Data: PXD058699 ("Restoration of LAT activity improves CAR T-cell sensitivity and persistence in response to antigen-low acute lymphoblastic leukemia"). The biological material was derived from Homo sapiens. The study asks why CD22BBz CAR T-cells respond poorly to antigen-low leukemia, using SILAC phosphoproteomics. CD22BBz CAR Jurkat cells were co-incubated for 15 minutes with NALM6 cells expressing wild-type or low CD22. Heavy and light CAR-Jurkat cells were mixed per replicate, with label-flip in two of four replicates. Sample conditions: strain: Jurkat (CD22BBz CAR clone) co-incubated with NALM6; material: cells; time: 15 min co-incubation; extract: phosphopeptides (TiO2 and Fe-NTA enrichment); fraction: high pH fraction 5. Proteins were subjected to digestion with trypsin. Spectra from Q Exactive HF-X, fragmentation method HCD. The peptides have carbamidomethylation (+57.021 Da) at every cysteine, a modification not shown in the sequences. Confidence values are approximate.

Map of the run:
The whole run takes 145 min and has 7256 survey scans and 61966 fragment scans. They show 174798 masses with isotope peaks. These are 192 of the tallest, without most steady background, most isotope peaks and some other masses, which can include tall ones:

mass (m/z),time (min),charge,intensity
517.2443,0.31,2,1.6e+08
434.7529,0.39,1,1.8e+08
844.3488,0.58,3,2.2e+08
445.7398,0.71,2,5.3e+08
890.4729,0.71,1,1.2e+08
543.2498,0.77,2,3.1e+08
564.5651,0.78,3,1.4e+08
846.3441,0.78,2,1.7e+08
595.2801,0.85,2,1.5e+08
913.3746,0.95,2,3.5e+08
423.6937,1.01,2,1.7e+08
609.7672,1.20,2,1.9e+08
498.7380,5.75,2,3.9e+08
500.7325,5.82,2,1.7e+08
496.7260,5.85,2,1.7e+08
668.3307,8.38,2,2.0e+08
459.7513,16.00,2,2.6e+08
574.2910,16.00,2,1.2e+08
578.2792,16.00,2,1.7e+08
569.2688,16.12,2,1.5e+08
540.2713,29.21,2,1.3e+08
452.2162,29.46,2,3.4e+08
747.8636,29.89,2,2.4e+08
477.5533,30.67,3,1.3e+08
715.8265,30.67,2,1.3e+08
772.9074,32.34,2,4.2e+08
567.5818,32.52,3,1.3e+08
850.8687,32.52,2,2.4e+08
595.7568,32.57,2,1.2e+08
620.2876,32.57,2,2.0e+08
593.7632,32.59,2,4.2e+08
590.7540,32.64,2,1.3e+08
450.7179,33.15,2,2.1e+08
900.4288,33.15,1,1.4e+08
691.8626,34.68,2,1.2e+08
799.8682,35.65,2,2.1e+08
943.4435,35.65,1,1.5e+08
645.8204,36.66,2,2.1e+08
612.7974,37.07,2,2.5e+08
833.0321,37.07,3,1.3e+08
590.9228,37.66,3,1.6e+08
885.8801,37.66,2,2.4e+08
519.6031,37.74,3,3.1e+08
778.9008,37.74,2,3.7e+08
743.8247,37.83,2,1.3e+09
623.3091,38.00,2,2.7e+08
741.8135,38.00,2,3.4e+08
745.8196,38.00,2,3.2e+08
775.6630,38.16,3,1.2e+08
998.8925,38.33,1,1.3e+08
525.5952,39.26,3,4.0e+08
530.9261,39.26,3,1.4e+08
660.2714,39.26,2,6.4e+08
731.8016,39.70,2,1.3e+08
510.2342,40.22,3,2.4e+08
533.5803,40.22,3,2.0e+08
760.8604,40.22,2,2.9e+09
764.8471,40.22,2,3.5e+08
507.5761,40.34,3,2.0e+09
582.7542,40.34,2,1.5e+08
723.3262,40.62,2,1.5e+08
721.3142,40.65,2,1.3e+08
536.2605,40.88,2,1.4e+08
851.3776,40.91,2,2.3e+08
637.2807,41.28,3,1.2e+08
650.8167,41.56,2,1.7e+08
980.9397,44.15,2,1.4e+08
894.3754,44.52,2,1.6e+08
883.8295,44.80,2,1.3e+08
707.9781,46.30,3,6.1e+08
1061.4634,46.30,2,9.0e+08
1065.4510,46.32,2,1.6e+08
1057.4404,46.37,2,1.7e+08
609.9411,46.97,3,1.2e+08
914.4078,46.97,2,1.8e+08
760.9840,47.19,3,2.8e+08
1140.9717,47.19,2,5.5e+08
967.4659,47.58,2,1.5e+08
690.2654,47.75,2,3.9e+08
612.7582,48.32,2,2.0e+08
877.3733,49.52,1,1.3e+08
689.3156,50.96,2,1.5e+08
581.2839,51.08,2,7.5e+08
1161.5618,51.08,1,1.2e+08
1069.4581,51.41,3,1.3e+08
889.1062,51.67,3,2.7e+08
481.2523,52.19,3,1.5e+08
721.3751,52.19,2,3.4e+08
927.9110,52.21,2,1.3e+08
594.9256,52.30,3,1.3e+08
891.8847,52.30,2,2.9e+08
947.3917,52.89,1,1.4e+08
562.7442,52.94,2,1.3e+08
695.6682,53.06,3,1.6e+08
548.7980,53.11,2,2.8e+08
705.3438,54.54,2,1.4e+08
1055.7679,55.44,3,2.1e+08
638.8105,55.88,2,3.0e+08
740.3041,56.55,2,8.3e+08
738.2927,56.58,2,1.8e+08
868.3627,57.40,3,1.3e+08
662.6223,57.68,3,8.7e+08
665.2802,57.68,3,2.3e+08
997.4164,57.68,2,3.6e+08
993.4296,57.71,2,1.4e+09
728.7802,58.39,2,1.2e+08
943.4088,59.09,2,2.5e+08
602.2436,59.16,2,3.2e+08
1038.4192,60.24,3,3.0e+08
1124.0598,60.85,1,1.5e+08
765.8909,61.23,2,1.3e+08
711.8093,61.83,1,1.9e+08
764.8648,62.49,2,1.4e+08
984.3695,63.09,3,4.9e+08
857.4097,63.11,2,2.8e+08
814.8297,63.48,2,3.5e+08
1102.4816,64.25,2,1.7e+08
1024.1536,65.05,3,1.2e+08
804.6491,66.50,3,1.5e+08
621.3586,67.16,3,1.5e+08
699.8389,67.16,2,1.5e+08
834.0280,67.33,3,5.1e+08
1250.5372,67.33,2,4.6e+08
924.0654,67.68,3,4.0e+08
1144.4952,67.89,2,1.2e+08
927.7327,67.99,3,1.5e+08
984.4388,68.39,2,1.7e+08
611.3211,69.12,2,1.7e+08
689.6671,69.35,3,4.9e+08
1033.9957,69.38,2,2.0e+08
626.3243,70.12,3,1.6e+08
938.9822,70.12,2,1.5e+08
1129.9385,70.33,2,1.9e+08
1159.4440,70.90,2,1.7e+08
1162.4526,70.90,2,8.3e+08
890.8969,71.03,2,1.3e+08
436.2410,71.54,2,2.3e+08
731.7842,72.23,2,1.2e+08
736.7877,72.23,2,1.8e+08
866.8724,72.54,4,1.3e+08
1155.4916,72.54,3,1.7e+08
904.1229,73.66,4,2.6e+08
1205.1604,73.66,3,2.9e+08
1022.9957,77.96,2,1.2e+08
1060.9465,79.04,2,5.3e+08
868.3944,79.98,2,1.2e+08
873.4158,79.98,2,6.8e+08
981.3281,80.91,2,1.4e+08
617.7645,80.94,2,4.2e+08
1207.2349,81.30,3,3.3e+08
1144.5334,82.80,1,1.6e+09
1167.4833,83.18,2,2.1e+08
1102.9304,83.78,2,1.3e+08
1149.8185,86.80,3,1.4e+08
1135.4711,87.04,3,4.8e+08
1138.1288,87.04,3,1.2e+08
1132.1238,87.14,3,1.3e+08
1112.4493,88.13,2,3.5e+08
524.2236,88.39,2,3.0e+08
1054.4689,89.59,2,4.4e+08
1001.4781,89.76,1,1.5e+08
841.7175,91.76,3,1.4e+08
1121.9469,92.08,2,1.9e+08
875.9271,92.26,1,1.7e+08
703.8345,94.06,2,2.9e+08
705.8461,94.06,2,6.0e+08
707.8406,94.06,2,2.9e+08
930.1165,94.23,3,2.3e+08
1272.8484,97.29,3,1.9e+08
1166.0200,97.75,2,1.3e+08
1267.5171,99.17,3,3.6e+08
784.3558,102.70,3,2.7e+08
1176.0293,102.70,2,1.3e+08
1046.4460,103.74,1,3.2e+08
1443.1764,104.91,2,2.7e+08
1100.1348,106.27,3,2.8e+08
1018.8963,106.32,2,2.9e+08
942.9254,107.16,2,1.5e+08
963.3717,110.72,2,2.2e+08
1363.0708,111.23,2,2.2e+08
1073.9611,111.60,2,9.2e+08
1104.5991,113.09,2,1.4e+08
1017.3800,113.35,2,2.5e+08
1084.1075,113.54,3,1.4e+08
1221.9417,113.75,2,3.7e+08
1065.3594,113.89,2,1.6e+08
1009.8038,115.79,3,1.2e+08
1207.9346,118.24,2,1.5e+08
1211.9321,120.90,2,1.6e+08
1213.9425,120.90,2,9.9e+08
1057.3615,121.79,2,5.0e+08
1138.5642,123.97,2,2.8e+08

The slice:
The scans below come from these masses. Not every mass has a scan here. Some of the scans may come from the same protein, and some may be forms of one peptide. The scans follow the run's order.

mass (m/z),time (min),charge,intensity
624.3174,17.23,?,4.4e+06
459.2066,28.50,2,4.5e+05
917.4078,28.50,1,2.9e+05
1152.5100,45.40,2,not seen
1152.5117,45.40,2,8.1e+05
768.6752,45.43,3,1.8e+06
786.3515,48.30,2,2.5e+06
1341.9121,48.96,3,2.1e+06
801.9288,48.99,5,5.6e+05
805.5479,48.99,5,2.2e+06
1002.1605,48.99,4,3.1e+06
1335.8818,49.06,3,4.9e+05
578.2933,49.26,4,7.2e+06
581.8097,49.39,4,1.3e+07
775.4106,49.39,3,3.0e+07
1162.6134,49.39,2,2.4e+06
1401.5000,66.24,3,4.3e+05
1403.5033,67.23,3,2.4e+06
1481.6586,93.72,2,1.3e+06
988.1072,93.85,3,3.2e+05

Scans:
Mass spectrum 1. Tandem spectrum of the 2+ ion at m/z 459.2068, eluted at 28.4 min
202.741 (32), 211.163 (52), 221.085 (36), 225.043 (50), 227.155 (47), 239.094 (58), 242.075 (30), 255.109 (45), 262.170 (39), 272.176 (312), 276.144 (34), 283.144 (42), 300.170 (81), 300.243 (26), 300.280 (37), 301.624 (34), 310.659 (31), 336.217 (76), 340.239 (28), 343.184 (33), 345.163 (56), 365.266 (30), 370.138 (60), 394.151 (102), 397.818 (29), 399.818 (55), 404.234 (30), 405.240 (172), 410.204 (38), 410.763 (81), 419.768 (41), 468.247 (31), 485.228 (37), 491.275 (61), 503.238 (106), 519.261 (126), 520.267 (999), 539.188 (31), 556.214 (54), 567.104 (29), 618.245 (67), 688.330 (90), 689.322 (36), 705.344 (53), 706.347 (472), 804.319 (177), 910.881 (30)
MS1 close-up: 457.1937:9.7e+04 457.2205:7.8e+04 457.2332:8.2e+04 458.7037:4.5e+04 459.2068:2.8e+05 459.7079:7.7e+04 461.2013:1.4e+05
Likeliest peptide: LWDS[Phospho]GQK[Label:2H(4)] (0.99)
Assigned peaks:
520.27 → y5-H3PO4
706.35 → y6-H3PO4
272.18 → a2
804.32 → y6
405.24 → y4-H3PO4
394.15 → y6-NH3^2
300.17 → b2
336.22 → y3
618.25 → y5
262.17 → y2-NH3

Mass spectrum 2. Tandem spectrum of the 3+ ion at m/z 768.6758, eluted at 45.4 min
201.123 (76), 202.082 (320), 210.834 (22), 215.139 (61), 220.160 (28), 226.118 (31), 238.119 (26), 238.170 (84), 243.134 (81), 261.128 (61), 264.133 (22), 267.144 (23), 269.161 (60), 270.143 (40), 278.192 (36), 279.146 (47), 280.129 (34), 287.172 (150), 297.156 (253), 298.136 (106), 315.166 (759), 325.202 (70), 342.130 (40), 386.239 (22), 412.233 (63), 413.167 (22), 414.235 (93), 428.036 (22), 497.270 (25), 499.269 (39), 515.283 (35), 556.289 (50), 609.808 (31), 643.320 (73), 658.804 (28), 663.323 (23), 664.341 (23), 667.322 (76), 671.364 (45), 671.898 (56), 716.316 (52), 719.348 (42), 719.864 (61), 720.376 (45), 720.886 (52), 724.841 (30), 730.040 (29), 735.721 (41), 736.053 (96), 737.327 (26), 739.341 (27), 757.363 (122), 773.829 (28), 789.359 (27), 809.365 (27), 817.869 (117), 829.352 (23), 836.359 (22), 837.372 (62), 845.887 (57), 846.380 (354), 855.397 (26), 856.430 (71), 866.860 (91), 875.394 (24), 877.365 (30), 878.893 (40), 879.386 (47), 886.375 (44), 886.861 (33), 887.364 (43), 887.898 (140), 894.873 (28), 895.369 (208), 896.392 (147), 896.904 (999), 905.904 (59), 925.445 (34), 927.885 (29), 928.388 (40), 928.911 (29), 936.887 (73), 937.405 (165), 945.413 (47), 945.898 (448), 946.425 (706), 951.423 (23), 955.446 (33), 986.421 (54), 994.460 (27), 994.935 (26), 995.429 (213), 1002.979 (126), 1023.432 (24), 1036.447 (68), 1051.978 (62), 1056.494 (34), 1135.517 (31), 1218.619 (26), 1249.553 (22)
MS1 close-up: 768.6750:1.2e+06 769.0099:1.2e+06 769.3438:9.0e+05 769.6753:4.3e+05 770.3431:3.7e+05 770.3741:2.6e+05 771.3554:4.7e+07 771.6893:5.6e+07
Likeliest peptide: NSLVTGGEDDR[Label:13C(6)]MS[Phospho]VNSGSSSSK[Label:2H(4)] (0.99)
Assigned peaks:
896.90 → y18-H3PO4^2
315.17 → b3
945.90 → y18^2
846.38 → y17-H3PO4^2
202.08 → b2
297.16 → b3-H2O
995.43 → y19^2
895.37 → y17^2
287.17 → a3
1002.98 → y20-H3PO4^2
757.36 → y8
817.87 → y16-H3PO4^2
414.24 → b4
866.86 → y16^2
238.17 → y2
667.32 → y13-H3PO4^2
201.12 → int SL
936.89 → y18-H2O^2
643.32 → y7
856.43 → y9
325.20 → y3
412.23 → y4
1051.98 → y20^2
986.42 → y19-H2O^2
716.32 → y13^2
556.29 → y6
887.36 → y17-NH3^2 isotope
499.27 → y5
515.28 → b5
925.45 → y10-H3PO4
1056.49 → y11-H3PO4
886.86 → y17-NH3^2
609.81 → y12-H3PO4^2
724.84 → y14-H3PO4^2
220.16 → y2-H2O
894.87 → b17-NH3^2
773.83 → y14^2
658.80 → y12^2
789.36 → y15-H3PO4^2
1218.62 → y12-H3PO4
497.27 → b5-H2O
1023.43 → y10
386.24 → a4

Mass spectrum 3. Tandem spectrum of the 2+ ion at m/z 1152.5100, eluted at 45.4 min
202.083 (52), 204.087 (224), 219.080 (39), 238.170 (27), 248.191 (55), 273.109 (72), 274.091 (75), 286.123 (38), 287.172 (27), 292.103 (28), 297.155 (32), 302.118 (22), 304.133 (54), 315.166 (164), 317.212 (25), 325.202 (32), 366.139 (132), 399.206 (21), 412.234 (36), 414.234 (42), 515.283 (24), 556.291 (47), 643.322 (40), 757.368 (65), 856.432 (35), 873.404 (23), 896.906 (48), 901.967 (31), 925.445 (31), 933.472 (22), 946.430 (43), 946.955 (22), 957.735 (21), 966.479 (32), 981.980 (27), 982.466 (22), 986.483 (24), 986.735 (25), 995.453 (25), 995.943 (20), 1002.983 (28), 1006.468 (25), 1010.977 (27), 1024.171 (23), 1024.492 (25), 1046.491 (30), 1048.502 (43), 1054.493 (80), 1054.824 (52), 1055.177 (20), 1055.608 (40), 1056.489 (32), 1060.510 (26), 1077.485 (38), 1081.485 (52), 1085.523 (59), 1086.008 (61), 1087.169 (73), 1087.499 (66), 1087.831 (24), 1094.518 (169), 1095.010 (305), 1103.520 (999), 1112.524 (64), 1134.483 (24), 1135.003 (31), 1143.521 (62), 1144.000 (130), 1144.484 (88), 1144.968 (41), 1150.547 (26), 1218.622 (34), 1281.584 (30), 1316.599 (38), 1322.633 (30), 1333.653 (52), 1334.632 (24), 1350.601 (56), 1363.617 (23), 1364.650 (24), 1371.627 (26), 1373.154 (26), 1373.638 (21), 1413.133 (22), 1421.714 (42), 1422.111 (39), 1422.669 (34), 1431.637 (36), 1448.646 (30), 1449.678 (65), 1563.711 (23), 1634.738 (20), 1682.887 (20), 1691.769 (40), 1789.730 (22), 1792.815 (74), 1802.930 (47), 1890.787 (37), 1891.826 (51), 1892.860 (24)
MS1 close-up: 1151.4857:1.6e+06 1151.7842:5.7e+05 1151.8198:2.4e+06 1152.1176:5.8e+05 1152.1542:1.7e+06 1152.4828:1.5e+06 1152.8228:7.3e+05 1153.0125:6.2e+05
The same neutral mass as scan 2, in a different charge state and at about the same time. The peaks in common include that scan's b5, y2, y3, y4, y6, y7, y8 and y9.
Likeliest peptide: NSLVTGGEDDR[Label:13C(6)]MS[Phospho]VNSGSSSSK[Label:2H(4)] (0.99)
Assigned peaks:
1103.52 → precursor-H3PO4^2
315.17 → b3
1144.00 → precursor-NH3^2
1792.82 → y18-H3PO4
757.37 → y8
1449.68 → b14-H3PO4
1350.60 → b13-H3PO4
1333.65 → y13-H3PO4
202.08 → b2
896.91 → y18-H3PO4^2
556.29 → y6
946.43 → y19-H3PO4^2
414.23 → b4
1691.77 → y17-H3PO4
643.32 → y7
1316.60 → y12
1890.79 → y18
1431.64 → y13
412.23 → y4
856.43 → y9
1218.62 → y12-H3PO4
1056.49 → y11-H3PO4
297.16 → b3-H2O
325.20 → y3
925.45 → y10-H3PO4
1281.58 → b12
1046.49 → y21-H3PO4^2
1002.98 → y20-H3PO4^2
287.17 → a3
238.17 → y2
1150.55 → b11
515.28 → b5
1563.71 → b15-H3PO4
873.40 → b9
1789.73 → y17
1634.74 → y16-H3PO4

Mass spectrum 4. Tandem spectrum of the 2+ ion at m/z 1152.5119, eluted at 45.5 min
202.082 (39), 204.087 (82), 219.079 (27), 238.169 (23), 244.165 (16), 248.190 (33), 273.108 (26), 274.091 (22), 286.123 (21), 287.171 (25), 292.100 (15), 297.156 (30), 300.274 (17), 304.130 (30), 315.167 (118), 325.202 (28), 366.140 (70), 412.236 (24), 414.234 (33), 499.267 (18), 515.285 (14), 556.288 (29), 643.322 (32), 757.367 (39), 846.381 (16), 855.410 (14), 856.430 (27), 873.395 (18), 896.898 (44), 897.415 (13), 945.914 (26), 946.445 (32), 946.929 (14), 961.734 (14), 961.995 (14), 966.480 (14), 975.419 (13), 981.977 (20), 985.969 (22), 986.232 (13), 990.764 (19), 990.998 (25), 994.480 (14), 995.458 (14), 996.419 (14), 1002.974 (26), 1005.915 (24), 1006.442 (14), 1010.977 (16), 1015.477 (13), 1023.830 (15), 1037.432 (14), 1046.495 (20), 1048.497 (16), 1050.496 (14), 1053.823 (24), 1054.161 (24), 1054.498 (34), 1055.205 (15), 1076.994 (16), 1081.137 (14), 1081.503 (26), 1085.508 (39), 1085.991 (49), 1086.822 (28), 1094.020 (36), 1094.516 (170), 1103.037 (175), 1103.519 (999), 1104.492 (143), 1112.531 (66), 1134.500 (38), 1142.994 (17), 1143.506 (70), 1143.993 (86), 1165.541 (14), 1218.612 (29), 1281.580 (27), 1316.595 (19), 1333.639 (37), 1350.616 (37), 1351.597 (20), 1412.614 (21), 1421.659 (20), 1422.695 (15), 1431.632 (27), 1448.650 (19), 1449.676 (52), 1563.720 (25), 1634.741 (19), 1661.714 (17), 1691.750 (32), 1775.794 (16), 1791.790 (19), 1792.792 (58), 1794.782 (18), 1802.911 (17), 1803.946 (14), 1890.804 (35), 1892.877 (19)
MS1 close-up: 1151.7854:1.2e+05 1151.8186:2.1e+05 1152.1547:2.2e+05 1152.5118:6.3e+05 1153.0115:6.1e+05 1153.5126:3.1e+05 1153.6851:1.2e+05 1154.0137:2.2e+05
Same neutral mass as scan 2, at another charge and at about the same time. The peaks in common include scan 2's y2, y3, y4, y5, y6, y7, y8 and y9.
Likeliest peptide: NSLVTGGEDDR[Label:13C(6)]MS[Phospho]VNSGSSSSK[Label:2H(4)] (0.99)
Assigned peaks:
1103.52 → precursor-H3PO4^2
315.17 → b3
1143.99 → precursor-NH3^2
1143.51 → precursor-H2O^2
1792.79 → y18-H3PO4
1449.68 → b14-H3PO4
896.90 → y18-H3PO4^2
757.37 → y8
202.08 → b2
1350.62 → b13-H3PO4
1333.64 → y13-H3PO4
1890.80 → y18
414.23 → b4
946.45 → y19-H3PO4^2
643.32 → y7
1691.75 → y17-H3PO4
297.16 → b3-H2O
556.29 → y6
1218.61 → y12-H3PO4
325.20 → y3
1281.58 → b12
856.43 → y9
1431.63 → y13
1002.97 → y20-H3PO4^2
287.17 → a3
1563.72 → b15-H3PO4
412.24 → y4
238.17 → y2
1046.50 → y21-H3PO4^2
1448.65 → y14-H3PO4
1316.60 → y12
1634.74 → y16-H3PO4
1794.78 → b18-H3PO4
499.27 → y5
873.40 → b9
1661.71 → b15
846.38 → y17-H3PO4^2
515.29 → b5

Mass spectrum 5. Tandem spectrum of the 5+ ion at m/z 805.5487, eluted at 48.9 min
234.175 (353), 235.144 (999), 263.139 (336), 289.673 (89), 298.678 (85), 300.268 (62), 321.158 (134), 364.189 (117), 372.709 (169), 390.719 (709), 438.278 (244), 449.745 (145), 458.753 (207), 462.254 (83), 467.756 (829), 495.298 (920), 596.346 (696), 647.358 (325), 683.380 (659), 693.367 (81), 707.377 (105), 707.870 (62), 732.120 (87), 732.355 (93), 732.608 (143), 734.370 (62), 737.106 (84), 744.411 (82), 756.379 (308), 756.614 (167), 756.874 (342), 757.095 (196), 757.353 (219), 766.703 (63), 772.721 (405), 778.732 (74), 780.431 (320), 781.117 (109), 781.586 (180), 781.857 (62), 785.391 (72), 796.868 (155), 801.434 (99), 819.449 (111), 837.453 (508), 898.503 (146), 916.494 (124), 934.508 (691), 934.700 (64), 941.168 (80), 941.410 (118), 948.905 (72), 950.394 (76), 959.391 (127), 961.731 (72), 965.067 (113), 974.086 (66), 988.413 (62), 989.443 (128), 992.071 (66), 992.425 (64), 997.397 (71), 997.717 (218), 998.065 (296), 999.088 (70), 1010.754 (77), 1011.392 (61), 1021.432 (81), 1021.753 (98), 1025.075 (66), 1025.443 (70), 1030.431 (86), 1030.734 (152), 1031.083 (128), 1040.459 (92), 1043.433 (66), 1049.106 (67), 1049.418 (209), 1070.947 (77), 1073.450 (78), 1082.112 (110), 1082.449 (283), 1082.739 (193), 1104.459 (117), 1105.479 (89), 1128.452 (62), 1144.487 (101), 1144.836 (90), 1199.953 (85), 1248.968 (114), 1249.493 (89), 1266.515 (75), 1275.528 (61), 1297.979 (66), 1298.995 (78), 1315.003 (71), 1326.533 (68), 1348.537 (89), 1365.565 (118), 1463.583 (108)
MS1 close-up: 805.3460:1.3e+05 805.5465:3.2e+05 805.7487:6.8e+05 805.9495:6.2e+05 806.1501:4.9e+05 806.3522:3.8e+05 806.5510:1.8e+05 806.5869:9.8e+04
Likeliest peptide: YVTK[Label:2H(4)]PNS[Phospho]DDEDDGDEK[Label:2H(4)]EDDEEDK[Label:2H(4)]DDVPGPSTGGSLR[Label:13C(6)] (0.80) / YVT[Phospho]K[Label:2H(4)]PNSDDEDDGDEK[Label:2H(4)]EDDEEDK[Label:2H(4)]DDVPGPSTGGSLR[Label:13C(6)] (0.05)
Assigned peaks, assuming the first:
235.14 → a2
495.30 → y5
467.76 → y10^2
390.72 → y8^2
596.35 → y6
934.51 → y10
683.38 → y7
837.45 → y9
234.18 → int TK[Label:2H(4)]
263.14 → b2
780.43 → y8
1082.45 → b28^3 isotope
438.28 → y4
997.72 → b25^3
458.75 → y10-H2O^2
1030.73 → b26^3
989.44 → b8
959.39 → b24^3
916.49 → y10-H2O
1365.57 → b12-H3PO4
364.19 → b3
1104.46 → b9
1248.97 → b21-NH3^2
819.45 → y9-H2O
1082.11 → b28^3
289.67 → y6-H2O^2
1348.54 → b11
298.68 → y6^2
462.25 → int K[Label:2H(4)]DDV
1315.00 → b22^2
974.09 → y27^3
1128.45 → b19^2

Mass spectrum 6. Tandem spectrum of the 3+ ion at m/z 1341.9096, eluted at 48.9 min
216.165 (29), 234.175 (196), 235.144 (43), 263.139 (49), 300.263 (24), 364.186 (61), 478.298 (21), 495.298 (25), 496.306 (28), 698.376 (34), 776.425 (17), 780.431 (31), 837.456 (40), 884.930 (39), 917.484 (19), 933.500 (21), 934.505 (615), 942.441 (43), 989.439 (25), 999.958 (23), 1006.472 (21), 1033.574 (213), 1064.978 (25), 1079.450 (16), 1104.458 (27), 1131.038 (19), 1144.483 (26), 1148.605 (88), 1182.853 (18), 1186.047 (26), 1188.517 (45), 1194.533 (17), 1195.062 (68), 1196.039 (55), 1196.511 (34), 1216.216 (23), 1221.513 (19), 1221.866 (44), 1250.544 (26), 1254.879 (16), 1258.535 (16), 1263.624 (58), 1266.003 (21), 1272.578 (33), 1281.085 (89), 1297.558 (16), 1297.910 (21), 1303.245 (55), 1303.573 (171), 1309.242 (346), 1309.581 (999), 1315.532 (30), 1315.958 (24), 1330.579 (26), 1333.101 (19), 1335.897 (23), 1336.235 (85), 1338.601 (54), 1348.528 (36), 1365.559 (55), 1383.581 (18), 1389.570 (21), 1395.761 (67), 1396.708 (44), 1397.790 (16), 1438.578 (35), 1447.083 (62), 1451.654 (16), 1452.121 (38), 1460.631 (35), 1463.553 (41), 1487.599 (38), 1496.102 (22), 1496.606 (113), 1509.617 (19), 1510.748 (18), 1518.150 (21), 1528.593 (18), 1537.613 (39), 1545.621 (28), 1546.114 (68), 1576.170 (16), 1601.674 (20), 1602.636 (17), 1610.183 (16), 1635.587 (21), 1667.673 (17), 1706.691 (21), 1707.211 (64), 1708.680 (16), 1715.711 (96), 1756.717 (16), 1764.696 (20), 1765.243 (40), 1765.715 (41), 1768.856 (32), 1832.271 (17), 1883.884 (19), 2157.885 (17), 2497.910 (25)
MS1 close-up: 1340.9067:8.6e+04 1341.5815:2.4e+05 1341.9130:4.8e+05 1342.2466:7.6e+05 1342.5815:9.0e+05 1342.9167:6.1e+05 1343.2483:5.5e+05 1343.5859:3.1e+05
Likeliest peptide: YVTK[Label:2H(4)]PNS[Phospho]DDEDDGDEK[Label:2H(4)]EDDEEDK[Label:2H(4)]DDVPGPSTGGSLR[Label:13C(6)] (0.99)
Assigned peaks:
1309.58 → precursor-H3PO4^3 isotope
934.51 → y10
1309.24 → precursor-H3PO4^3
1033.57 → y11
234.18 → int TK[Label:2H(4)]
1496.61 → b26-H3PO4^2
1715.71 → y32-H3PO4^2
1281.09 → y24^2
1148.61 → y12
1336.24 → precursor-NH3^3
1546.11 → b26^2 isotope
1195.06 → y22^2
1395.76 → y14
1447.08 → b25-H3PO4^2
364.19 → b3
1263.62 → y13
1365.56 → b12-H3PO4
1338.60 → y25^2
263.14 → b2
235.14 → a2
942.44 → y18^2
1463.55 → b12
837.46 → y9
884.93 → y17^2
1537.61 → b14-H3PO4
1452.12 → y27-NH3^2
1348.53 → b11
1460.63 → y27^2
1438.58 → b24^2
698.38 → y14^2
1272.58 → y24-NH3^2
1768.86 → y17
780.43 → y8
216.17 → int TK[Label:2H(4)]-H2O
496.31 → b4
1545.62 → b26^2
1104.46 → b9
1250.54 → b11-H3PO4
1186.05 → y22-H2O^2
495.30 → y5
989.44 → b8
1335.90 → precursor-H2O^3
999.96 → y19^2
1006.47 → b9-H3PO4
1635.59 → b14
1518.15 → y28^2
1266.00 → b22-H3PO4^2
478.30 → b4-H2O
1389.57 → b24-H3PO4^2
1764.70 → y32^2
917.48 → y10-NH3
1509.62 → y28-NH3^2
1883.88 → y18
776.43 → b7-H3PO4
2157.89 → b19-H3PO4
1756.72 → b31-NH3^2
1079.45 → b19-H3PO4^2
1451.65 → y27-H2O^2
1610.18 → y30-H3PO4^2

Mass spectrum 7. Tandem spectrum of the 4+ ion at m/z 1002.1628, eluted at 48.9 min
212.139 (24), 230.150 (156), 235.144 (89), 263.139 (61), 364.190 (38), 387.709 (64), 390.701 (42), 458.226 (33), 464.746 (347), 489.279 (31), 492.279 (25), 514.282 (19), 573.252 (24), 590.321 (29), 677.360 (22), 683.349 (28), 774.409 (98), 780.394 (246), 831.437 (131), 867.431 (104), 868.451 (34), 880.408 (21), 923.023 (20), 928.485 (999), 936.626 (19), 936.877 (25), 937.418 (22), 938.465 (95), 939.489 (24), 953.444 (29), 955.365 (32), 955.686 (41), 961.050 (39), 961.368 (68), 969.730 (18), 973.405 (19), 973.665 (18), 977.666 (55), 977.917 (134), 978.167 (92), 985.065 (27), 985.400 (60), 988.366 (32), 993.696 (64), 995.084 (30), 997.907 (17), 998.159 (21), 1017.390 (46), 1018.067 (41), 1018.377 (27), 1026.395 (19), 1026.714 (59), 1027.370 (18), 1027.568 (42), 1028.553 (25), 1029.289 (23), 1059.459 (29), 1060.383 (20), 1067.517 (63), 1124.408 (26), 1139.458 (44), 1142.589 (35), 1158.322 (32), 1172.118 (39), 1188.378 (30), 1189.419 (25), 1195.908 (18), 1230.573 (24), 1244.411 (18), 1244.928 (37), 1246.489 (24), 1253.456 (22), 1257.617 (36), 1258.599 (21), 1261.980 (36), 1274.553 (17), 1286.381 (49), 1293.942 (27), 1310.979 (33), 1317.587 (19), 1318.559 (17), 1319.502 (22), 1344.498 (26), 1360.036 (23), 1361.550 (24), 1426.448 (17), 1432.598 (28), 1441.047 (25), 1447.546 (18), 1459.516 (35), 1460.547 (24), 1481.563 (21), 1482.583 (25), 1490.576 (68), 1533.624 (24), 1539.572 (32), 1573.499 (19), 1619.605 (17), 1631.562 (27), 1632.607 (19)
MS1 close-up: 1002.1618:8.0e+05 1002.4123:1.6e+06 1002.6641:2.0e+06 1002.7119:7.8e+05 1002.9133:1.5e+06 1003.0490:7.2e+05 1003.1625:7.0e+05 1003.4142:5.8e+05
Likeliest peptide: YVTKPNS[Phospho]DDEDDGDEKEDDEEDKDDVPGPSTGGSLR (0.95)
Assigned peaks:
928.49 → y10
464.75 → y10^2
230.15 → int TK
977.92 → precursor-H3PO4^4 isotope
831.44 → y9
774.41 → y8
978.17 → precursor-H3PO4^4 2nd isotope
235.14 → a2
1490.58 → b26-H3PO4^2
387.71 → y8^2
993.70 → b25^3
263.14 → b2
985.40 → b8
1026.71 → b26^3
977.67 → precursor-H3PO4^4
1139.46 → b30^3
1027.57 → y11
1172.12 → y32^3
364.19 → b3
1244.93 → b21-NH3^2
1257.62 → y13
1261.98 → b22-H3PO4^2
1459.52 → b12
1142.59 → y12
458.23 → int KDDV
1310.98 → b22^2
1539.57 → b26^2
955.37 → b24^3
489.28 → y5
1059.46 → y20^2
590.32 → y6
1631.56 → b14
1124.41 → b19^2
1344.50 → b11
492.28 → b4
936.88 → y34^4 isotope
1441.05 → b25-H3PO4^2
1361.55 → b12-H3PO4
212.14 → int TK-H2O
1533.62 → b14-H3PO4
677.36 → y7
937.42 → y18^2
1253.46 → b21^2
998.16 → precursor-NH3^4 isotope
936.63 → y34^4
514.28 → y11^2
997.91 → precursor-NH3^4

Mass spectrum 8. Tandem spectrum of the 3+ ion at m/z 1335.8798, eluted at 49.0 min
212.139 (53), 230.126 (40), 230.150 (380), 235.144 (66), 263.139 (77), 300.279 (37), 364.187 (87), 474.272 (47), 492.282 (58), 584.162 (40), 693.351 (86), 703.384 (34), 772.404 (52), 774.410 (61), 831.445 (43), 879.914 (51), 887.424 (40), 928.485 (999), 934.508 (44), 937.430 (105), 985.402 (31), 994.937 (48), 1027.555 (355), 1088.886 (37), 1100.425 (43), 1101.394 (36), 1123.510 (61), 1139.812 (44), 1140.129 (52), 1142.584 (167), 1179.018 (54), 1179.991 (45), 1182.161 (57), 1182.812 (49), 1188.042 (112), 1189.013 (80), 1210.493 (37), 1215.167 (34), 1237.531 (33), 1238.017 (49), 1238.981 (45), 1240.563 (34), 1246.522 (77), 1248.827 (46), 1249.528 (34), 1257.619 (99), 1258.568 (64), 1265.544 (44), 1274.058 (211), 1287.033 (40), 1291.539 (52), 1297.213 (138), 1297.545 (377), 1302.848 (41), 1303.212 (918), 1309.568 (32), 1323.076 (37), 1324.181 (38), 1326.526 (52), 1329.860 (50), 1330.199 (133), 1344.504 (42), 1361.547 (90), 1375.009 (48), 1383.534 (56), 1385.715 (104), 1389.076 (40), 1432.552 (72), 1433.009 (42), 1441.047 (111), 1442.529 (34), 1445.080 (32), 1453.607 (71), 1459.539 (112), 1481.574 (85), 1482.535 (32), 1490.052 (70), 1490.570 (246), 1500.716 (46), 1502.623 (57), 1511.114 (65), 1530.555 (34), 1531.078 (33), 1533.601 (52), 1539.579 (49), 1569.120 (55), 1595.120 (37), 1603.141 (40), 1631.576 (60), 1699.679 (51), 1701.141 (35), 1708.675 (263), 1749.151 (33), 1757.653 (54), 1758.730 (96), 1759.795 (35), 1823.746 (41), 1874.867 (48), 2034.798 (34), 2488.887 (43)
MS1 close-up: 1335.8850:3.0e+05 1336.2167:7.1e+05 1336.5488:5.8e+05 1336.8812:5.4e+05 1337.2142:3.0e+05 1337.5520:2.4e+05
The same neutral mass as scan 7, in a different charge state and at about the same time. The peaks in common include that scan's b26^2, y8, y9, y10, y11, y12, y13 and y18^2.
Likeliest peptide: YVTKPNS[Phospho]DDEDDGDEKEDDEEDKDDVPGPSTGGSLR (0.99)
Assigned peaks:
928.49 → y10
1303.21 → precursor-H3PO4^3
230.15 → int TK
1027.56 → y11
1708.68 → b30^2
1490.57 → b26-H3PO4^2
1274.06 → y24^2
1142.58 → y12
1330.20 → precursor-NH3^3
1459.54 → b12
1188.04 → y22^2
1441.05 → b25-H3PO4^2
937.43 → y18^2
1385.72 → y14
1257.62 → y13
1361.55 → b12-H3PO4
364.19 → b3
693.35 → y14^2
263.14 → b2
1246.52 → b11-H3PO4
1432.55 → b24^2
1453.61 → y27^2
1490.05 → b25^2
235.14 → a2
1511.11 → y28^2
774.41 → y8
1123.51 → y21^2
1631.58 → b14
492.28 → b4
1502.62 → y28-NH3^2
1383.53 → b24-H3PO4^2
1757.65 → y32^2
1179.02 → y22-H2O^2
212.14 → int TK-H2O
1533.60 → b14-H3PO4
772.40 → b7-H3PO4
879.91 → y17^2
1699.68 → b30-H2O^2
1329.86 → precursor-H2O^3
1539.58 → b26^2
994.94 → y19^2
1375.01 → b23^2
474.27 → b4-H2O
1500.72 → y15
1265.54 → y24-NH3^2
1100.43 → b9
2488.89 → b21-NH3
831.45 → y9
1344.50 → b11
887.42 → b8-H3PO4
1603.14 → y30-H3PO4^2
1389.08 → y26^2
1323.08 → y25-NH3^2
1240.56 → y13-NH3
2034.80 → b18-H3PO4
703.38 → b6
1530.56 → b26-H2O^2
1749.15 → y32-NH3^2
1531.08 → b26-NH3^2
1445.08 → y27-NH3^2
985.40 → b8

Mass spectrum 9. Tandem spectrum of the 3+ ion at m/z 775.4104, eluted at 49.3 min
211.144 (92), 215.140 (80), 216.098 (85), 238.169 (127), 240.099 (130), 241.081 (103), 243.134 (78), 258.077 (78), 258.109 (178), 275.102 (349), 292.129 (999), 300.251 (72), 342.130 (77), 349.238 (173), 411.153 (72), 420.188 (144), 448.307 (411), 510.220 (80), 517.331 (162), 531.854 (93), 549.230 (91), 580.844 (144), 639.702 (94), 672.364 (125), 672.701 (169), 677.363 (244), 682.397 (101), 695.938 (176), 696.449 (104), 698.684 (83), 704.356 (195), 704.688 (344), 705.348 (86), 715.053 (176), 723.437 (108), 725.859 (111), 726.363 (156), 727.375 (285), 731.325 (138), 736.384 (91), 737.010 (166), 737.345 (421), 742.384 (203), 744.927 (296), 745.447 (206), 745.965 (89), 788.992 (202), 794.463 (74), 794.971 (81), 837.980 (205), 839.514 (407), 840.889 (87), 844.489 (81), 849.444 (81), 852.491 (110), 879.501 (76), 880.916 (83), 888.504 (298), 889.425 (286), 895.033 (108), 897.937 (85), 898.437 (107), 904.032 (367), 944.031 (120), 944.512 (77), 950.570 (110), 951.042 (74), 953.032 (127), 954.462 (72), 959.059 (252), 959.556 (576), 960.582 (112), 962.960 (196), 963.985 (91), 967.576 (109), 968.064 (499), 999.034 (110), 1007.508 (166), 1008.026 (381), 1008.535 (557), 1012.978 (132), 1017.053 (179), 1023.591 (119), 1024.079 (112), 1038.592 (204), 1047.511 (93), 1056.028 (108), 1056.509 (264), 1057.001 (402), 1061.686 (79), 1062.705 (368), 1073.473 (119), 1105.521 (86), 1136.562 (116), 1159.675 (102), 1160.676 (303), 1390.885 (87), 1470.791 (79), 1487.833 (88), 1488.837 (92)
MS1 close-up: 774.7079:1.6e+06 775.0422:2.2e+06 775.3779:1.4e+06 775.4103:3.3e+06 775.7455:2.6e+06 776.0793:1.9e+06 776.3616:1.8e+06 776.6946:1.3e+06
Likeliest peptide: YQQETSVSQLPGR[Label:13C(6)]PK[Label:2H(4)]S[Phospho]PLSK[Label:2H(4)] (0.99)
Assigned peaks:
292.13 → b2
1008.54 → y18-NH3^2
968.06 → y18-H3PO4^2
448.31 → y4
839.51 → y16-H3PO4^2
1062.71 → y10-H3PO4
904.03 → y17-H3PO4^2
275.10 → b2-NH3
1160.68 → y10
888.50 → y16^2
744.93 → y13^2
837.98 → y15^2
788.99 → y15-H3PO4^2
1017.05 → y18^2
258.11 → int QE
695.94 → y13-H3PO4^2
517.33 → y5-H3PO4
420.19 → b3
580.84 → y10^2
240.10 → int QE-H2O
238.17 → y2
953.03 → y17^2
531.85 → y10-H3PO4^2
1488.84 → y13
211.14 → int LP
549.23 → b4
1390.89 → y13-H3PO4
216.10 → int SQ
794.97 → y14^2 isotope
944.51 → y17-NH3^2
879.50 → y16-H2O^2
794.46 → y14^2

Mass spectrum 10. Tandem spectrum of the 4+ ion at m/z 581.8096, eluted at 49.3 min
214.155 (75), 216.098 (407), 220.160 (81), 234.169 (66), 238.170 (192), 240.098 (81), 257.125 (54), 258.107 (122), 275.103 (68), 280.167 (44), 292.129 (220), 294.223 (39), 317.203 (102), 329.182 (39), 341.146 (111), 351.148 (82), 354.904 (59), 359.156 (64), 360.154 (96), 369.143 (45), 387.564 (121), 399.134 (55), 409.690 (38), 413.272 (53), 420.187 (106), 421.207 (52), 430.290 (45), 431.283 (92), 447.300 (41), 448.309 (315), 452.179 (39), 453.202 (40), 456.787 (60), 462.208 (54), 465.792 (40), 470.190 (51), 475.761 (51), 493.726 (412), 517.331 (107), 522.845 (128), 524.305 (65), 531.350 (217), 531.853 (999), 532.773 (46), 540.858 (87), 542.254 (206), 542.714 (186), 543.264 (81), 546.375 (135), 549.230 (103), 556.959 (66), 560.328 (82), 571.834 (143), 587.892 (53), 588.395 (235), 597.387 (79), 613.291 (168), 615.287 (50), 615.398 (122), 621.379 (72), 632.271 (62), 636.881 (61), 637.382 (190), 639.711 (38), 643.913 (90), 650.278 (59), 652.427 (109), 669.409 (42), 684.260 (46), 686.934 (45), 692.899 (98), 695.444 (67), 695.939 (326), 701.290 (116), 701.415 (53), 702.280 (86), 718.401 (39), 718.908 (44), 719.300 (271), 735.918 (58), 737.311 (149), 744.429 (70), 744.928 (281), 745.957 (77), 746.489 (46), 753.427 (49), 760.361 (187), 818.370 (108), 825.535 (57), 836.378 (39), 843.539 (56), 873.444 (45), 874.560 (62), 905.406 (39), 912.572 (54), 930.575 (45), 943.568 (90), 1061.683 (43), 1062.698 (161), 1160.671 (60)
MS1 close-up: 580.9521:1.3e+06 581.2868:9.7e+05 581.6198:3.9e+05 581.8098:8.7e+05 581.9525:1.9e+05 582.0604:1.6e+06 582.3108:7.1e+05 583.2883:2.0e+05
The same neutral mass as scan 9, in a different charge state and at about the same time. Shared peaks include that scan's b2, b3, b4, y2, y4, y10 and y13^2.
Likeliest peptide: YQQETSVSQLPGR[Label:13C(6)]PK[Label:2H(4)]S[Phospho]PLSK[Label:2H(4)] (0.99)
Assigned peaks:
531.85 → y10-H3PO4^2
216.10 → int SQ
695.94 → y13-H3PO4^2
448.31 → y4
744.93 → y13^2
719.30 → b6-H2O
588.40 → y11-H3PO4^2
292.13 → b2
238.17 → y2
637.38 → y11^2
1062.70 → y10-H3PO4
737.31 → b6
571.83 → y10-H2O^2
546.38 → int PGR[Label:13C(6)]PK[Label:2H(4)]
258.11 → int QE
387.56 → y10^3
341.15 → int QET-H2O
652.43 → y12-H3PO4^2
818.37 → b7-H2O
517.33 → y5-H3PO4
420.19 → b3
549.23 → b4
317.20 → int PGR[Label:13C(6)]
692.90 → y12-NH3^2
431.28 → y4-NH3
240.10 → int QE-H2O
220.16 → y2-H2O
275.10 → b2-NH3
359.16 → int QET
632.27 → b5-H2O
1160.67 → y10
650.28 → b5
735.92 → y13-H2O^2
257.13 → int QQ
701.42 → y12^2
430.29 → int LPGR[Label:13C(6)]
329.18 → int SQL
836.38 → b7
905.41 → b8-H2O

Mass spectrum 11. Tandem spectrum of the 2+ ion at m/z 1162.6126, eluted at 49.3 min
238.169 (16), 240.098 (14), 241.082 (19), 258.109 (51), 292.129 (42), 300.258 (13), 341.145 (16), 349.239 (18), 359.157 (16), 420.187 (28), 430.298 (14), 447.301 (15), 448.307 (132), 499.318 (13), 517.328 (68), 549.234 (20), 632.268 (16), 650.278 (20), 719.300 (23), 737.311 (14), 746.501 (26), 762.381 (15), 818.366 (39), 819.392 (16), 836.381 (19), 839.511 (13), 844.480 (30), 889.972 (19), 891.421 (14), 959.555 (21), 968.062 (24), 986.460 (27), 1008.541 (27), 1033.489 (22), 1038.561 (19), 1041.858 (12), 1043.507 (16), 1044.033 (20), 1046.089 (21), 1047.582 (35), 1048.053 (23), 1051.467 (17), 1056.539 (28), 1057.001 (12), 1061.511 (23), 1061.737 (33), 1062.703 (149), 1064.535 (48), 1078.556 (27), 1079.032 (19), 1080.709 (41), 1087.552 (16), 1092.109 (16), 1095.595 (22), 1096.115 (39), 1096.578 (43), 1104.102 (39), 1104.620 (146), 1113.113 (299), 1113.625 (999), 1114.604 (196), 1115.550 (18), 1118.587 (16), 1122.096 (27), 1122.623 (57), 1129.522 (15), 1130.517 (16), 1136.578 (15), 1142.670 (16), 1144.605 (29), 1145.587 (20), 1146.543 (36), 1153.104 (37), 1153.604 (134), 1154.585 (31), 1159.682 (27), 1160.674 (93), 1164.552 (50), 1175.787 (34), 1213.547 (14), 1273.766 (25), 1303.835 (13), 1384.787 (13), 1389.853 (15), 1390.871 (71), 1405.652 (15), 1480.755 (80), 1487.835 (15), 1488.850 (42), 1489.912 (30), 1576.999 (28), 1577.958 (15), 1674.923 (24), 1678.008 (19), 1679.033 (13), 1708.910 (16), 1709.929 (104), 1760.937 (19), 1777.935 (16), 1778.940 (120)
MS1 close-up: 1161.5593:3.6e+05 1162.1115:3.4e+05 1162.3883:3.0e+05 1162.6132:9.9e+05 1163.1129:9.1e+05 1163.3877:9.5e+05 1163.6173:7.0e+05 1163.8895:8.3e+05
Same neutral mass as scan 9, in a different charge state and at about the same time. The peaks in common include that scan's b2, b3, b4, y2, y4, y10 and y13.
Likeliest peptide: YQQETSVSQLPGR[Label:13C(6)]PK[Label:2H(4)]S[Phospho]PLSK[Label:2H(4)] (0.99)
Assigned peaks:
1113.63 → precursor-H3PO4^2
1062.70 → y10-H3PO4
1153.60 → precursor-H2O^2
448.31 → y4
1778.94 → b16-H3PO4
1709.93 → b15
1160.67 → y10
1480.76 → b13
1390.87 → y13-H3PO4
517.33 → y5-H3PO4
258.11 → int QE
1164.55 → b10
292.13 → b2
1488.85 → y13
818.37 → b7-H2O
1146.54 → b10-H2O
1175.79 → y11-H3PO4
844.48 → y7
420.19 → b3
1078.56 → b19-H2O^2
1008.54 → y18-NH3^2
746.50 → y7-H3PO4
1273.77 → y11
968.06 → y18-H3PO4^2
719.30 → b6-H2O
1044.03 → b18^2
650.28 → b5
549.23 → b4
889.97 → b16-H3PO4^2
1038.56 → b19-H3PO4^2
836.38 → b7
1678.01 → y16-H3PO4
1079.03 → b19-NH3^2
1051.47 → b9
1142.67 → y10-H2O
341.15 → int QET-H2O
359.16 → int QET
1087.55 → b19^2
632.27 → b5-H2O
238.17 → y2
737.31 → b6
240.10 → int QE-H2O
430.30 → y4-H2O
839.51 → y16-H3PO4^2
1384.79 → y12-NH3
1303.84 → y12-H3PO4

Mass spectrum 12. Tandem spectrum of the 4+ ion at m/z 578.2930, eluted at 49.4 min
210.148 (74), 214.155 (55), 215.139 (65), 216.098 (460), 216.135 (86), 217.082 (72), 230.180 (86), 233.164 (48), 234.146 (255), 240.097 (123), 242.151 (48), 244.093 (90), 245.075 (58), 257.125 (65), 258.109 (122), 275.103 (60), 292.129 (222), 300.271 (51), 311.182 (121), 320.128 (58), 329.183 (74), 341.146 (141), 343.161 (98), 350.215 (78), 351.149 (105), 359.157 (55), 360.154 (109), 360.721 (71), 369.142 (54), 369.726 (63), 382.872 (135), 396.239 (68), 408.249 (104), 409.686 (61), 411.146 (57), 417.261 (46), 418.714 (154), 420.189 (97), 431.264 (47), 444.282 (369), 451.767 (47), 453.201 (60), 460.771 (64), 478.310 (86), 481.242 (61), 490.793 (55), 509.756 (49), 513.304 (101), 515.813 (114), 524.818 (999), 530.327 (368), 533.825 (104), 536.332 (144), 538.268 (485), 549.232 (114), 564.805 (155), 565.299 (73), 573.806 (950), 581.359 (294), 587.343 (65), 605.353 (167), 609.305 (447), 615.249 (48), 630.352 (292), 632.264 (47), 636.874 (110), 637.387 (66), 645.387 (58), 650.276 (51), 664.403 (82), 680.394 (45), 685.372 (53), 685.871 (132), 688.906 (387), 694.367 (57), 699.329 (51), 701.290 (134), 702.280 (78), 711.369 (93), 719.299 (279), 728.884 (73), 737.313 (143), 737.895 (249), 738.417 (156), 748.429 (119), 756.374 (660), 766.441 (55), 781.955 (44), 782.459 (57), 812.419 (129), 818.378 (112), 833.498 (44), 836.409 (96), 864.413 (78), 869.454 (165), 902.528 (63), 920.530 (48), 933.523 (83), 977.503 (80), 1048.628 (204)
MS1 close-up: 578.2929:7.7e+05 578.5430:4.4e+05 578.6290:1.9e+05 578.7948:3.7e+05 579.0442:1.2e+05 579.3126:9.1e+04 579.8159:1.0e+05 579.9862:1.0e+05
Compared with scan 10, this peptide measures about 14.07 Da lighter. The peaks in common include that scan's b2, b3, b4, b5 and b6. Moved by the same mass, divided by the ion's charge: that scan's y10^3 to 382.87, y11^2 to 630.35, y12^2 to 694.37, y13^2 to 737.90.
Likeliest peptide: YQQETSVSQLPGRPKS[Phospho]PLSK (0.99)
Assigned peaks:
524.82 → y10-H3PO4^2
573.81 → y10^2
216.10 → int SQ
688.91 → y13-H3PO4^2
444.28 → y4
581.36 → y11-H3PO4^2
630.35 → y11^2
719.30 → b6-H2O
234.15 → y2
737.90 → y13^2
292.13 → b2
1048.63 → y10-H3PO4
564.81 → y10-H2O^2
418.71 → y7^2
536.33 → int PGRPK
737.31 → b6
341.15 → int QET-H2O
382.87 → y10^3
685.87 → y12-NH3^2
240.10 → int QE-H2O
258.11 → int QE
311.18 → int PGR
549.23 → b4
818.38 → b7-H2O
513.30 → y5-H3PO4
420.19 → b3
216.14 → y2-H2O
329.18 → int SQL
565.30 → y10-NH3^2
728.88 → y13-H2O^2
257.13 → int QQ
369.73 → y7-H3PO4^2
275.10 → b2-NH3
645.39 → y12-H3PO4^2
782.46 → y15-H3PO4^2 isotope
694.37 → y12^2
214.16 → int QL-CO
359.16 → int QET
685.37 → y12-H2O^2
650.28 → b5
242.15 → int QL
632.26 → b5-H2O
781.96 → y15-H3PO4^2

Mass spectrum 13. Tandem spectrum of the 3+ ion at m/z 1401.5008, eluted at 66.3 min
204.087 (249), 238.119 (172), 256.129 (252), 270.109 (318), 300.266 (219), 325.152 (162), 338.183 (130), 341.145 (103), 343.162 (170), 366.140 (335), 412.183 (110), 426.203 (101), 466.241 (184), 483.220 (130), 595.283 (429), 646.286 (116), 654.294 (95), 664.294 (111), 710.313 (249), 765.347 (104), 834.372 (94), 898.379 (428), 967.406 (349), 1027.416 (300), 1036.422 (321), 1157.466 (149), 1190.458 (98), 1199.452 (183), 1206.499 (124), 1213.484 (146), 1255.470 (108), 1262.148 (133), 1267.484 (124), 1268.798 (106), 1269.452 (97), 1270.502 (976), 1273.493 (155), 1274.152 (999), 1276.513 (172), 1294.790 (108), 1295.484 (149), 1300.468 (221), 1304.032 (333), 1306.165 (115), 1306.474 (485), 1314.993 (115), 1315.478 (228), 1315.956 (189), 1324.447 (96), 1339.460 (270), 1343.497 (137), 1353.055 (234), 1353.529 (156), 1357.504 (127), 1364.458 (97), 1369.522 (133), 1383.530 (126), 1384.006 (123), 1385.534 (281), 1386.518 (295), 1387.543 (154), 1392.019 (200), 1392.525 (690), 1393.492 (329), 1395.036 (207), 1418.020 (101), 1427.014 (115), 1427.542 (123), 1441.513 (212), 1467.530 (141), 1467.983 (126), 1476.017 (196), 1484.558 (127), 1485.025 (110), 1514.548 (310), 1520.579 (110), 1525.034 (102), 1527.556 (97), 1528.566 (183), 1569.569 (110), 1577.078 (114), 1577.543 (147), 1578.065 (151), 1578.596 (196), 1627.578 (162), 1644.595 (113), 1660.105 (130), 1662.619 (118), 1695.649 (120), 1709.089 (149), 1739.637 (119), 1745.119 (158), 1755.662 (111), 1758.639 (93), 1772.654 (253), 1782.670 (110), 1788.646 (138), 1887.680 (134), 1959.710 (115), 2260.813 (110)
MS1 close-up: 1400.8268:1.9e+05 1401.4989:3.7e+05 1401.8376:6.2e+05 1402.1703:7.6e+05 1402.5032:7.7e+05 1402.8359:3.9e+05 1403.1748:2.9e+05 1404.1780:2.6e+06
Likeliest peptide: TS[Phospho]PGTSSAYTSDSPGS[Phospho]YHNEEDEEEDGGEEGMDEQYR (0.25) / TSPGTSSAYTSDS[Phospho]PGS[Phospho]YHNEEDEEEDGGEEGMDEQYR (0.25) / TSPGTSS[Phospho]AYTSDSPGS[Phospho]YHNEEDEEEDGGEEGMDEQYR (0.15) / TSPGTSSAYTS[Phospho]DSPGS[Phospho]YHNEEDEEEDGGEEGMDEQYR (0.10)
Assigned peaks, assuming the first:
1270.50 → y11
595.28 → y4
898.38 → y7
1027.42 → y8
1385.53 → y12
1772.65 → y15
256.13 → int PGT
710.31 → y5
1392.02 → y24-H3PO4^2
1476.02 → y25-NH3^2
466.24 → y3
238.12 → int PGT-H2O
343.16 → int PGTS
1627.58 → y28-NH3^2
325.15 → b4-H3PO4
1709.09 → y29-NH3^2
1213.48 → y10
1343.50 → y23-H3PO4^2
1887.68 → y16
338.18 → y2
1314.99 → y22-H3PO4^2
426.20 → b5-H3PO4
1418.02 → b26-H3PO4^2
834.37 → b9-H3PO4

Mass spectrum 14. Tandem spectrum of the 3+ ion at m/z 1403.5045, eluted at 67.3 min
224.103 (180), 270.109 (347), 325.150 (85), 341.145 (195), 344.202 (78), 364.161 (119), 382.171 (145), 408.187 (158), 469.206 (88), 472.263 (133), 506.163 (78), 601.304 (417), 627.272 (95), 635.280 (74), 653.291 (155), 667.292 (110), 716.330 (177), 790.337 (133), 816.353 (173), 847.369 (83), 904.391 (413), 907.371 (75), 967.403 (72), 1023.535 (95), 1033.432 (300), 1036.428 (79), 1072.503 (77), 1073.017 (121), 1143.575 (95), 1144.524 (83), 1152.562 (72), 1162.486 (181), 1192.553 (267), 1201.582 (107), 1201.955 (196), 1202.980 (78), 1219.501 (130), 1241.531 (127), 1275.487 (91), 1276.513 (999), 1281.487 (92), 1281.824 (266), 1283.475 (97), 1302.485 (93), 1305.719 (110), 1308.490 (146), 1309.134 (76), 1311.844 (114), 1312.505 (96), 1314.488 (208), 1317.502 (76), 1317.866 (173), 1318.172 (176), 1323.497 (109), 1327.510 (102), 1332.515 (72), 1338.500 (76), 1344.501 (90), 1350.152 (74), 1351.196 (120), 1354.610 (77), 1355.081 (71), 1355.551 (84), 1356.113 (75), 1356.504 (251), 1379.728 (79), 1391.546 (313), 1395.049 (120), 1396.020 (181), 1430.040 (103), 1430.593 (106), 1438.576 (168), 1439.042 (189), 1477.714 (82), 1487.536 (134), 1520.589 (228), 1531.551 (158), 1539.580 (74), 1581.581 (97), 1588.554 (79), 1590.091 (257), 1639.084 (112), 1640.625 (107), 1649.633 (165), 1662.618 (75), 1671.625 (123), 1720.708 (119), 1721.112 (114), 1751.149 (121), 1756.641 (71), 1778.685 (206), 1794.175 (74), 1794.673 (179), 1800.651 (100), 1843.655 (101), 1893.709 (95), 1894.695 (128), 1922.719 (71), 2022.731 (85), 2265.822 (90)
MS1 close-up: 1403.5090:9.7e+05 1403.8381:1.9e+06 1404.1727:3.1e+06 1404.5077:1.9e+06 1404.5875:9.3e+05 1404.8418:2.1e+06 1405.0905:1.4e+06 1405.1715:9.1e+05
Likeliest peptide: TS[Phospho]PGTSSAYTSDS[Phospho]PGSYHNEEDEEEDGGEEGMDEQYR[Label:13C(6)] (0.60) / TS[Phospho]PGTSSAYTSDSPGS[Phospho]YHNEEDEEEDGGEEGMDEQYR[Label:13C(6)] (0.25)
Assigned peaks, assuming the first:
1276.51 → y11
601.30 → y4
904.39 → y7
1391.55 → y12
1033.43 → y8
1590.09 → y28-H3PO4^2
1520.59 → y13
1778.69 → y15
1201.96 → y20^2
1162.49 → y9
1794.67 → y32-H3PO4^2 isotope
716.33 → y5
1649.63 → y14
1487.54 → y25^2
472.26 → y3
1219.50 → y10
1671.63 → y29-H3PO4^2
1395.05 → y24-H2O^2
1639.08 → y28^2
1283.48 → y21^2
1893.71 → y16
2265.82 → y19
2022.73 → y17
325.15 → b4-H3PO4
847.37 → y6
1588.55 → b29^2
344.20 → y2
506.16 → b5-H2O
1794.18 → y32-H3PO4^2

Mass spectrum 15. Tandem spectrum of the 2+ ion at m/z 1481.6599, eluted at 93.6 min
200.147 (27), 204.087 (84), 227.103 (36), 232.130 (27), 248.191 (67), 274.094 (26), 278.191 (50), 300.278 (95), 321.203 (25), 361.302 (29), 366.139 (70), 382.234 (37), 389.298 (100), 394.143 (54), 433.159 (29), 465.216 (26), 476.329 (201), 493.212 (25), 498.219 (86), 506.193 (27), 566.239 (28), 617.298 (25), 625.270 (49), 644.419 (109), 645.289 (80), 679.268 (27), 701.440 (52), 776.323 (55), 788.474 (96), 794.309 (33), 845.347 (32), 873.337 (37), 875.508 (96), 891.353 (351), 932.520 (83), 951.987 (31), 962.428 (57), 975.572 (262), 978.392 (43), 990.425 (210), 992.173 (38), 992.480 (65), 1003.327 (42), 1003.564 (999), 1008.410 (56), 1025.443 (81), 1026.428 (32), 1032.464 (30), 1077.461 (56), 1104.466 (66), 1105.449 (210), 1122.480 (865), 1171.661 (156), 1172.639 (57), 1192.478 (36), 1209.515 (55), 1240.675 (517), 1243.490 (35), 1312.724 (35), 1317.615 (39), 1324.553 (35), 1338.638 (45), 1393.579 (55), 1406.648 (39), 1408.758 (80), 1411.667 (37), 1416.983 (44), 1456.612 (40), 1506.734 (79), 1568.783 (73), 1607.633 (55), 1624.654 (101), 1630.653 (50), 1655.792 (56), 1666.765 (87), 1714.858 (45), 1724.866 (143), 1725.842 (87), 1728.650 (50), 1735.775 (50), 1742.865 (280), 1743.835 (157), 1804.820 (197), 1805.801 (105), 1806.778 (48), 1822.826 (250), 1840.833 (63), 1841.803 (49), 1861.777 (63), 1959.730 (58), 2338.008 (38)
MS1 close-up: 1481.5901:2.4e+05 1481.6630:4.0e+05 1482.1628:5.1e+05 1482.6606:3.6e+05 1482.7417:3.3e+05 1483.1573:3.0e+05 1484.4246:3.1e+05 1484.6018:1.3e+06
Likeliest peptide: R[Label:13C(6)]LLSPAGSSGAPAS[Phospho]PACSSPPSSEFMDVN (0.99)
Assigned peaks:
1003.56 → b11
1122.48 → y10
1240.68 → b14-H3PO4
1742.87 → b19-H3PO4
975.57 → a11
1822.83 → b19-H2O
1105.45 → y10-NH3
476.33 → b4
1171.66 → b13
644.42 → b6
1624.65 → y15
389.30 → b3
788.47 → b8
875.51 → b9
1666.77 → b17
498.22 → int PPSSE
932.52 → b10
1025.44 → y9
1408.76 → b16-H3PO4
645.29 → int PPSSEF
1506.73 → b16
1568.78 → b17-H3PO4
1104.47 → y10-H2O
1840.83 → b19
1861.78 → y18-H3PO4
1959.73 → y18
1008.41 → y9-NH3
1209.52 → y11
1607.63 → y15-NH3
394.14 → int FMD
701.44 → b7
1735.78 → b18-H2O
625.27 → y5
1338.64 → b14
1406.65 → b28-H2O^2
2338.01 → b24
1192.48 → y11-NH3
361.30 → a3
232.13 → y2
493.21 → int FMDV

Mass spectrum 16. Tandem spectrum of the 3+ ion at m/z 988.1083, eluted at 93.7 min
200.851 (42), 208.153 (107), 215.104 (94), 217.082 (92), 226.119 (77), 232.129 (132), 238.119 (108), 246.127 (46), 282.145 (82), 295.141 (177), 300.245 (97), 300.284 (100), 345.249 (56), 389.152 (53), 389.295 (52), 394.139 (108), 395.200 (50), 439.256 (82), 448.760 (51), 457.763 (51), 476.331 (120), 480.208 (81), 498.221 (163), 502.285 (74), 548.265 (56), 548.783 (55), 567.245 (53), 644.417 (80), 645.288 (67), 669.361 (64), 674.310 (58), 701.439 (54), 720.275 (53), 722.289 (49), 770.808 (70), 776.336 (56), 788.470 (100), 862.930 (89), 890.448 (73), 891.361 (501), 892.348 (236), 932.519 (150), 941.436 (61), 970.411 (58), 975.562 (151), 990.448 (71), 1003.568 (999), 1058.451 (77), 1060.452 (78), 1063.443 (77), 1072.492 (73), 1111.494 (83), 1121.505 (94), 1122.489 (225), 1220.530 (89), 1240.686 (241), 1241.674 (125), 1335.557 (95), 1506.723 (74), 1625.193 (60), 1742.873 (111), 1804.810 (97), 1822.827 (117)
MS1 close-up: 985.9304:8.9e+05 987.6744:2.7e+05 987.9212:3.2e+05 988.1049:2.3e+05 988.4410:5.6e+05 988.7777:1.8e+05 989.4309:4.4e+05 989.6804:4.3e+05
The same neutral mass as scan 15, in a different charge state and at about the same time. The peaks in common include scan 15's b6, b7, b8, b10, b11, b16, y2 and y10.
Likeliest peptide: R[Label:13C(6)]LLSPAGSSGAPAS[Phospho]PACSSPPSSEFMDVN (0.80) / R[Label:13C(6)]LLSPAGSSGAPASPACSS[Phospho]PPSSEFMDVN (0.05)
Assigned peaks, assuming the first:
1003.57 → b11
1240.69 → b14-H3PO4
1122.49 → y10
498.22 → int PPSSE
975.56 → a11
932.52 → b10
232.13 → y2
476.33 → b4
1822.83 → b19-H2O
1742.87 → b19-H3PO4
788.47 → b8
215.10 → y2-NH3
282.15 → int SPP
644.42 → b6
226.12 → int PAG
502.29 → b11^2
1506.72 → b16
645.29 → int PPSSEF
669.36 → b15-H3PO4^2
701.44 → b7
389.30 → b3
457.76 → b10-H2O^2

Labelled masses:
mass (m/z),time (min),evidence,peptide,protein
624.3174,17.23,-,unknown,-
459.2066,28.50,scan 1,LWDS[Phospho]GQK[Label:2H(4)],NACC1
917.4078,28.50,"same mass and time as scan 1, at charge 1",LWDS[Phospho]GQK[Label:2H(4)],NACC1
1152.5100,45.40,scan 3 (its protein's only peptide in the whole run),NSLVTGGEDDR[Label:13C(6)]MS[Phospho]VNSGSSSSK[Label:2H(4)],STAG1 (rests on one peptide)
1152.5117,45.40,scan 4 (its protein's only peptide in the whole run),NSLVTGGEDDR[Label:13C(6)]MS[Phospho]VNSGSSSSK[Label:2H(4)],STAG1 (rests on one peptide)
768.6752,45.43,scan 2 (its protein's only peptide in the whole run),NSLVTGGEDDR[Label:13C(6)]MS[Phospho]VNSGSSSSK[Label:2H(4)],STAG1 (rests on one peptide)
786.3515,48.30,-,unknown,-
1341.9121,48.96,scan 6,YVTK[Label:2H(4)]PNS[Phospho]DDEDDGDEK[Label:2H(4)]EDDEEDK[Label:2H(4)]DDVPGPSTGGSLR[Label:13C(6)],USP11
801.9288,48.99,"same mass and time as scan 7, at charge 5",YVTKPNS[Phospho]DDEDDGDEKEDDEEDKDDVPGPSTGGSLR,USP11
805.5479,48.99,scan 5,YVTK[Label:2H(4)]PNS[Phospho]DDEDDGDEK[Label:2H(4)]EDDEEDK[Label:2H(4)]DDVPGPSTGGSLR[Label:13C(6)] (site uncertain),USP11
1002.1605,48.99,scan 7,YVTKPNS[Phospho]DDEDDGDEKEDDEEDKDDVPGPSTGGSLR,USP11
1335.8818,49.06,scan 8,YVTKPNS[Phospho]DDEDDGDEKEDDEEDKDDVPGPSTGGSLR,USP11
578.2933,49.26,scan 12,YQQETSVSQLPGRPKS[Phospho]PLSK,TANC2
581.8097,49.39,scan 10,YQQETSVSQLPGR[Label:13C(6)]PK[Label:2H(4)]S[Phospho]PLSK[Label:2H(4)],TANC2
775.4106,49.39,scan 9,YQQETSVSQLPGR[Label:13C(6)]PK[Label:2H(4)]S[Phospho]PLSK[Label:2H(4)],TANC2
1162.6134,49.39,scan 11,YQQETSVSQLPGR[Label:13C(6)]PK[Label:2H(4)]S[Phospho]PLSK[Label:2H(4)],TANC2
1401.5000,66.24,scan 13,TS[Phospho]PGTSSAYTSDSPGS[Phospho]YHNEEDEEEDGGEEGMDEQYR (only a guess),"NACC1, if the peptide is right"
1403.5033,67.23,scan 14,TS[Phospho]PGTSSAYTSDS[Phospho]PGSYHNEEDEEEDGGEEGMDEQYR[Label:13C(6)] (site uncertain),NACC1
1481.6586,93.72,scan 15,R[Label:13C(6)]LLSPAGSSGAPAS[Phospho]PACSSPPSSEFMDVN,USP11
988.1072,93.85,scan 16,R[Label:13C(6)]LLSPAGSSGAPAS[Phospho]PACSSPPSSEFMDVN (site uncertain),USP11

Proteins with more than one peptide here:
- Scans 1 and 14: 2 peptides of Nucleus accumbens-associated protein 1 (NACC1, Q96RE7). These scans cover residues 185-191 and 262-298 of its 527 residues. Scan 13 may belong here too.
- Scans 5, 6, 7, 8, 15 and 16: 2 peptides of Ubiquitin carboxyl-terminal hydrolase 11 (USP11, P51784). These scans cover residues 642-677 and 935-963 of its 963 residues.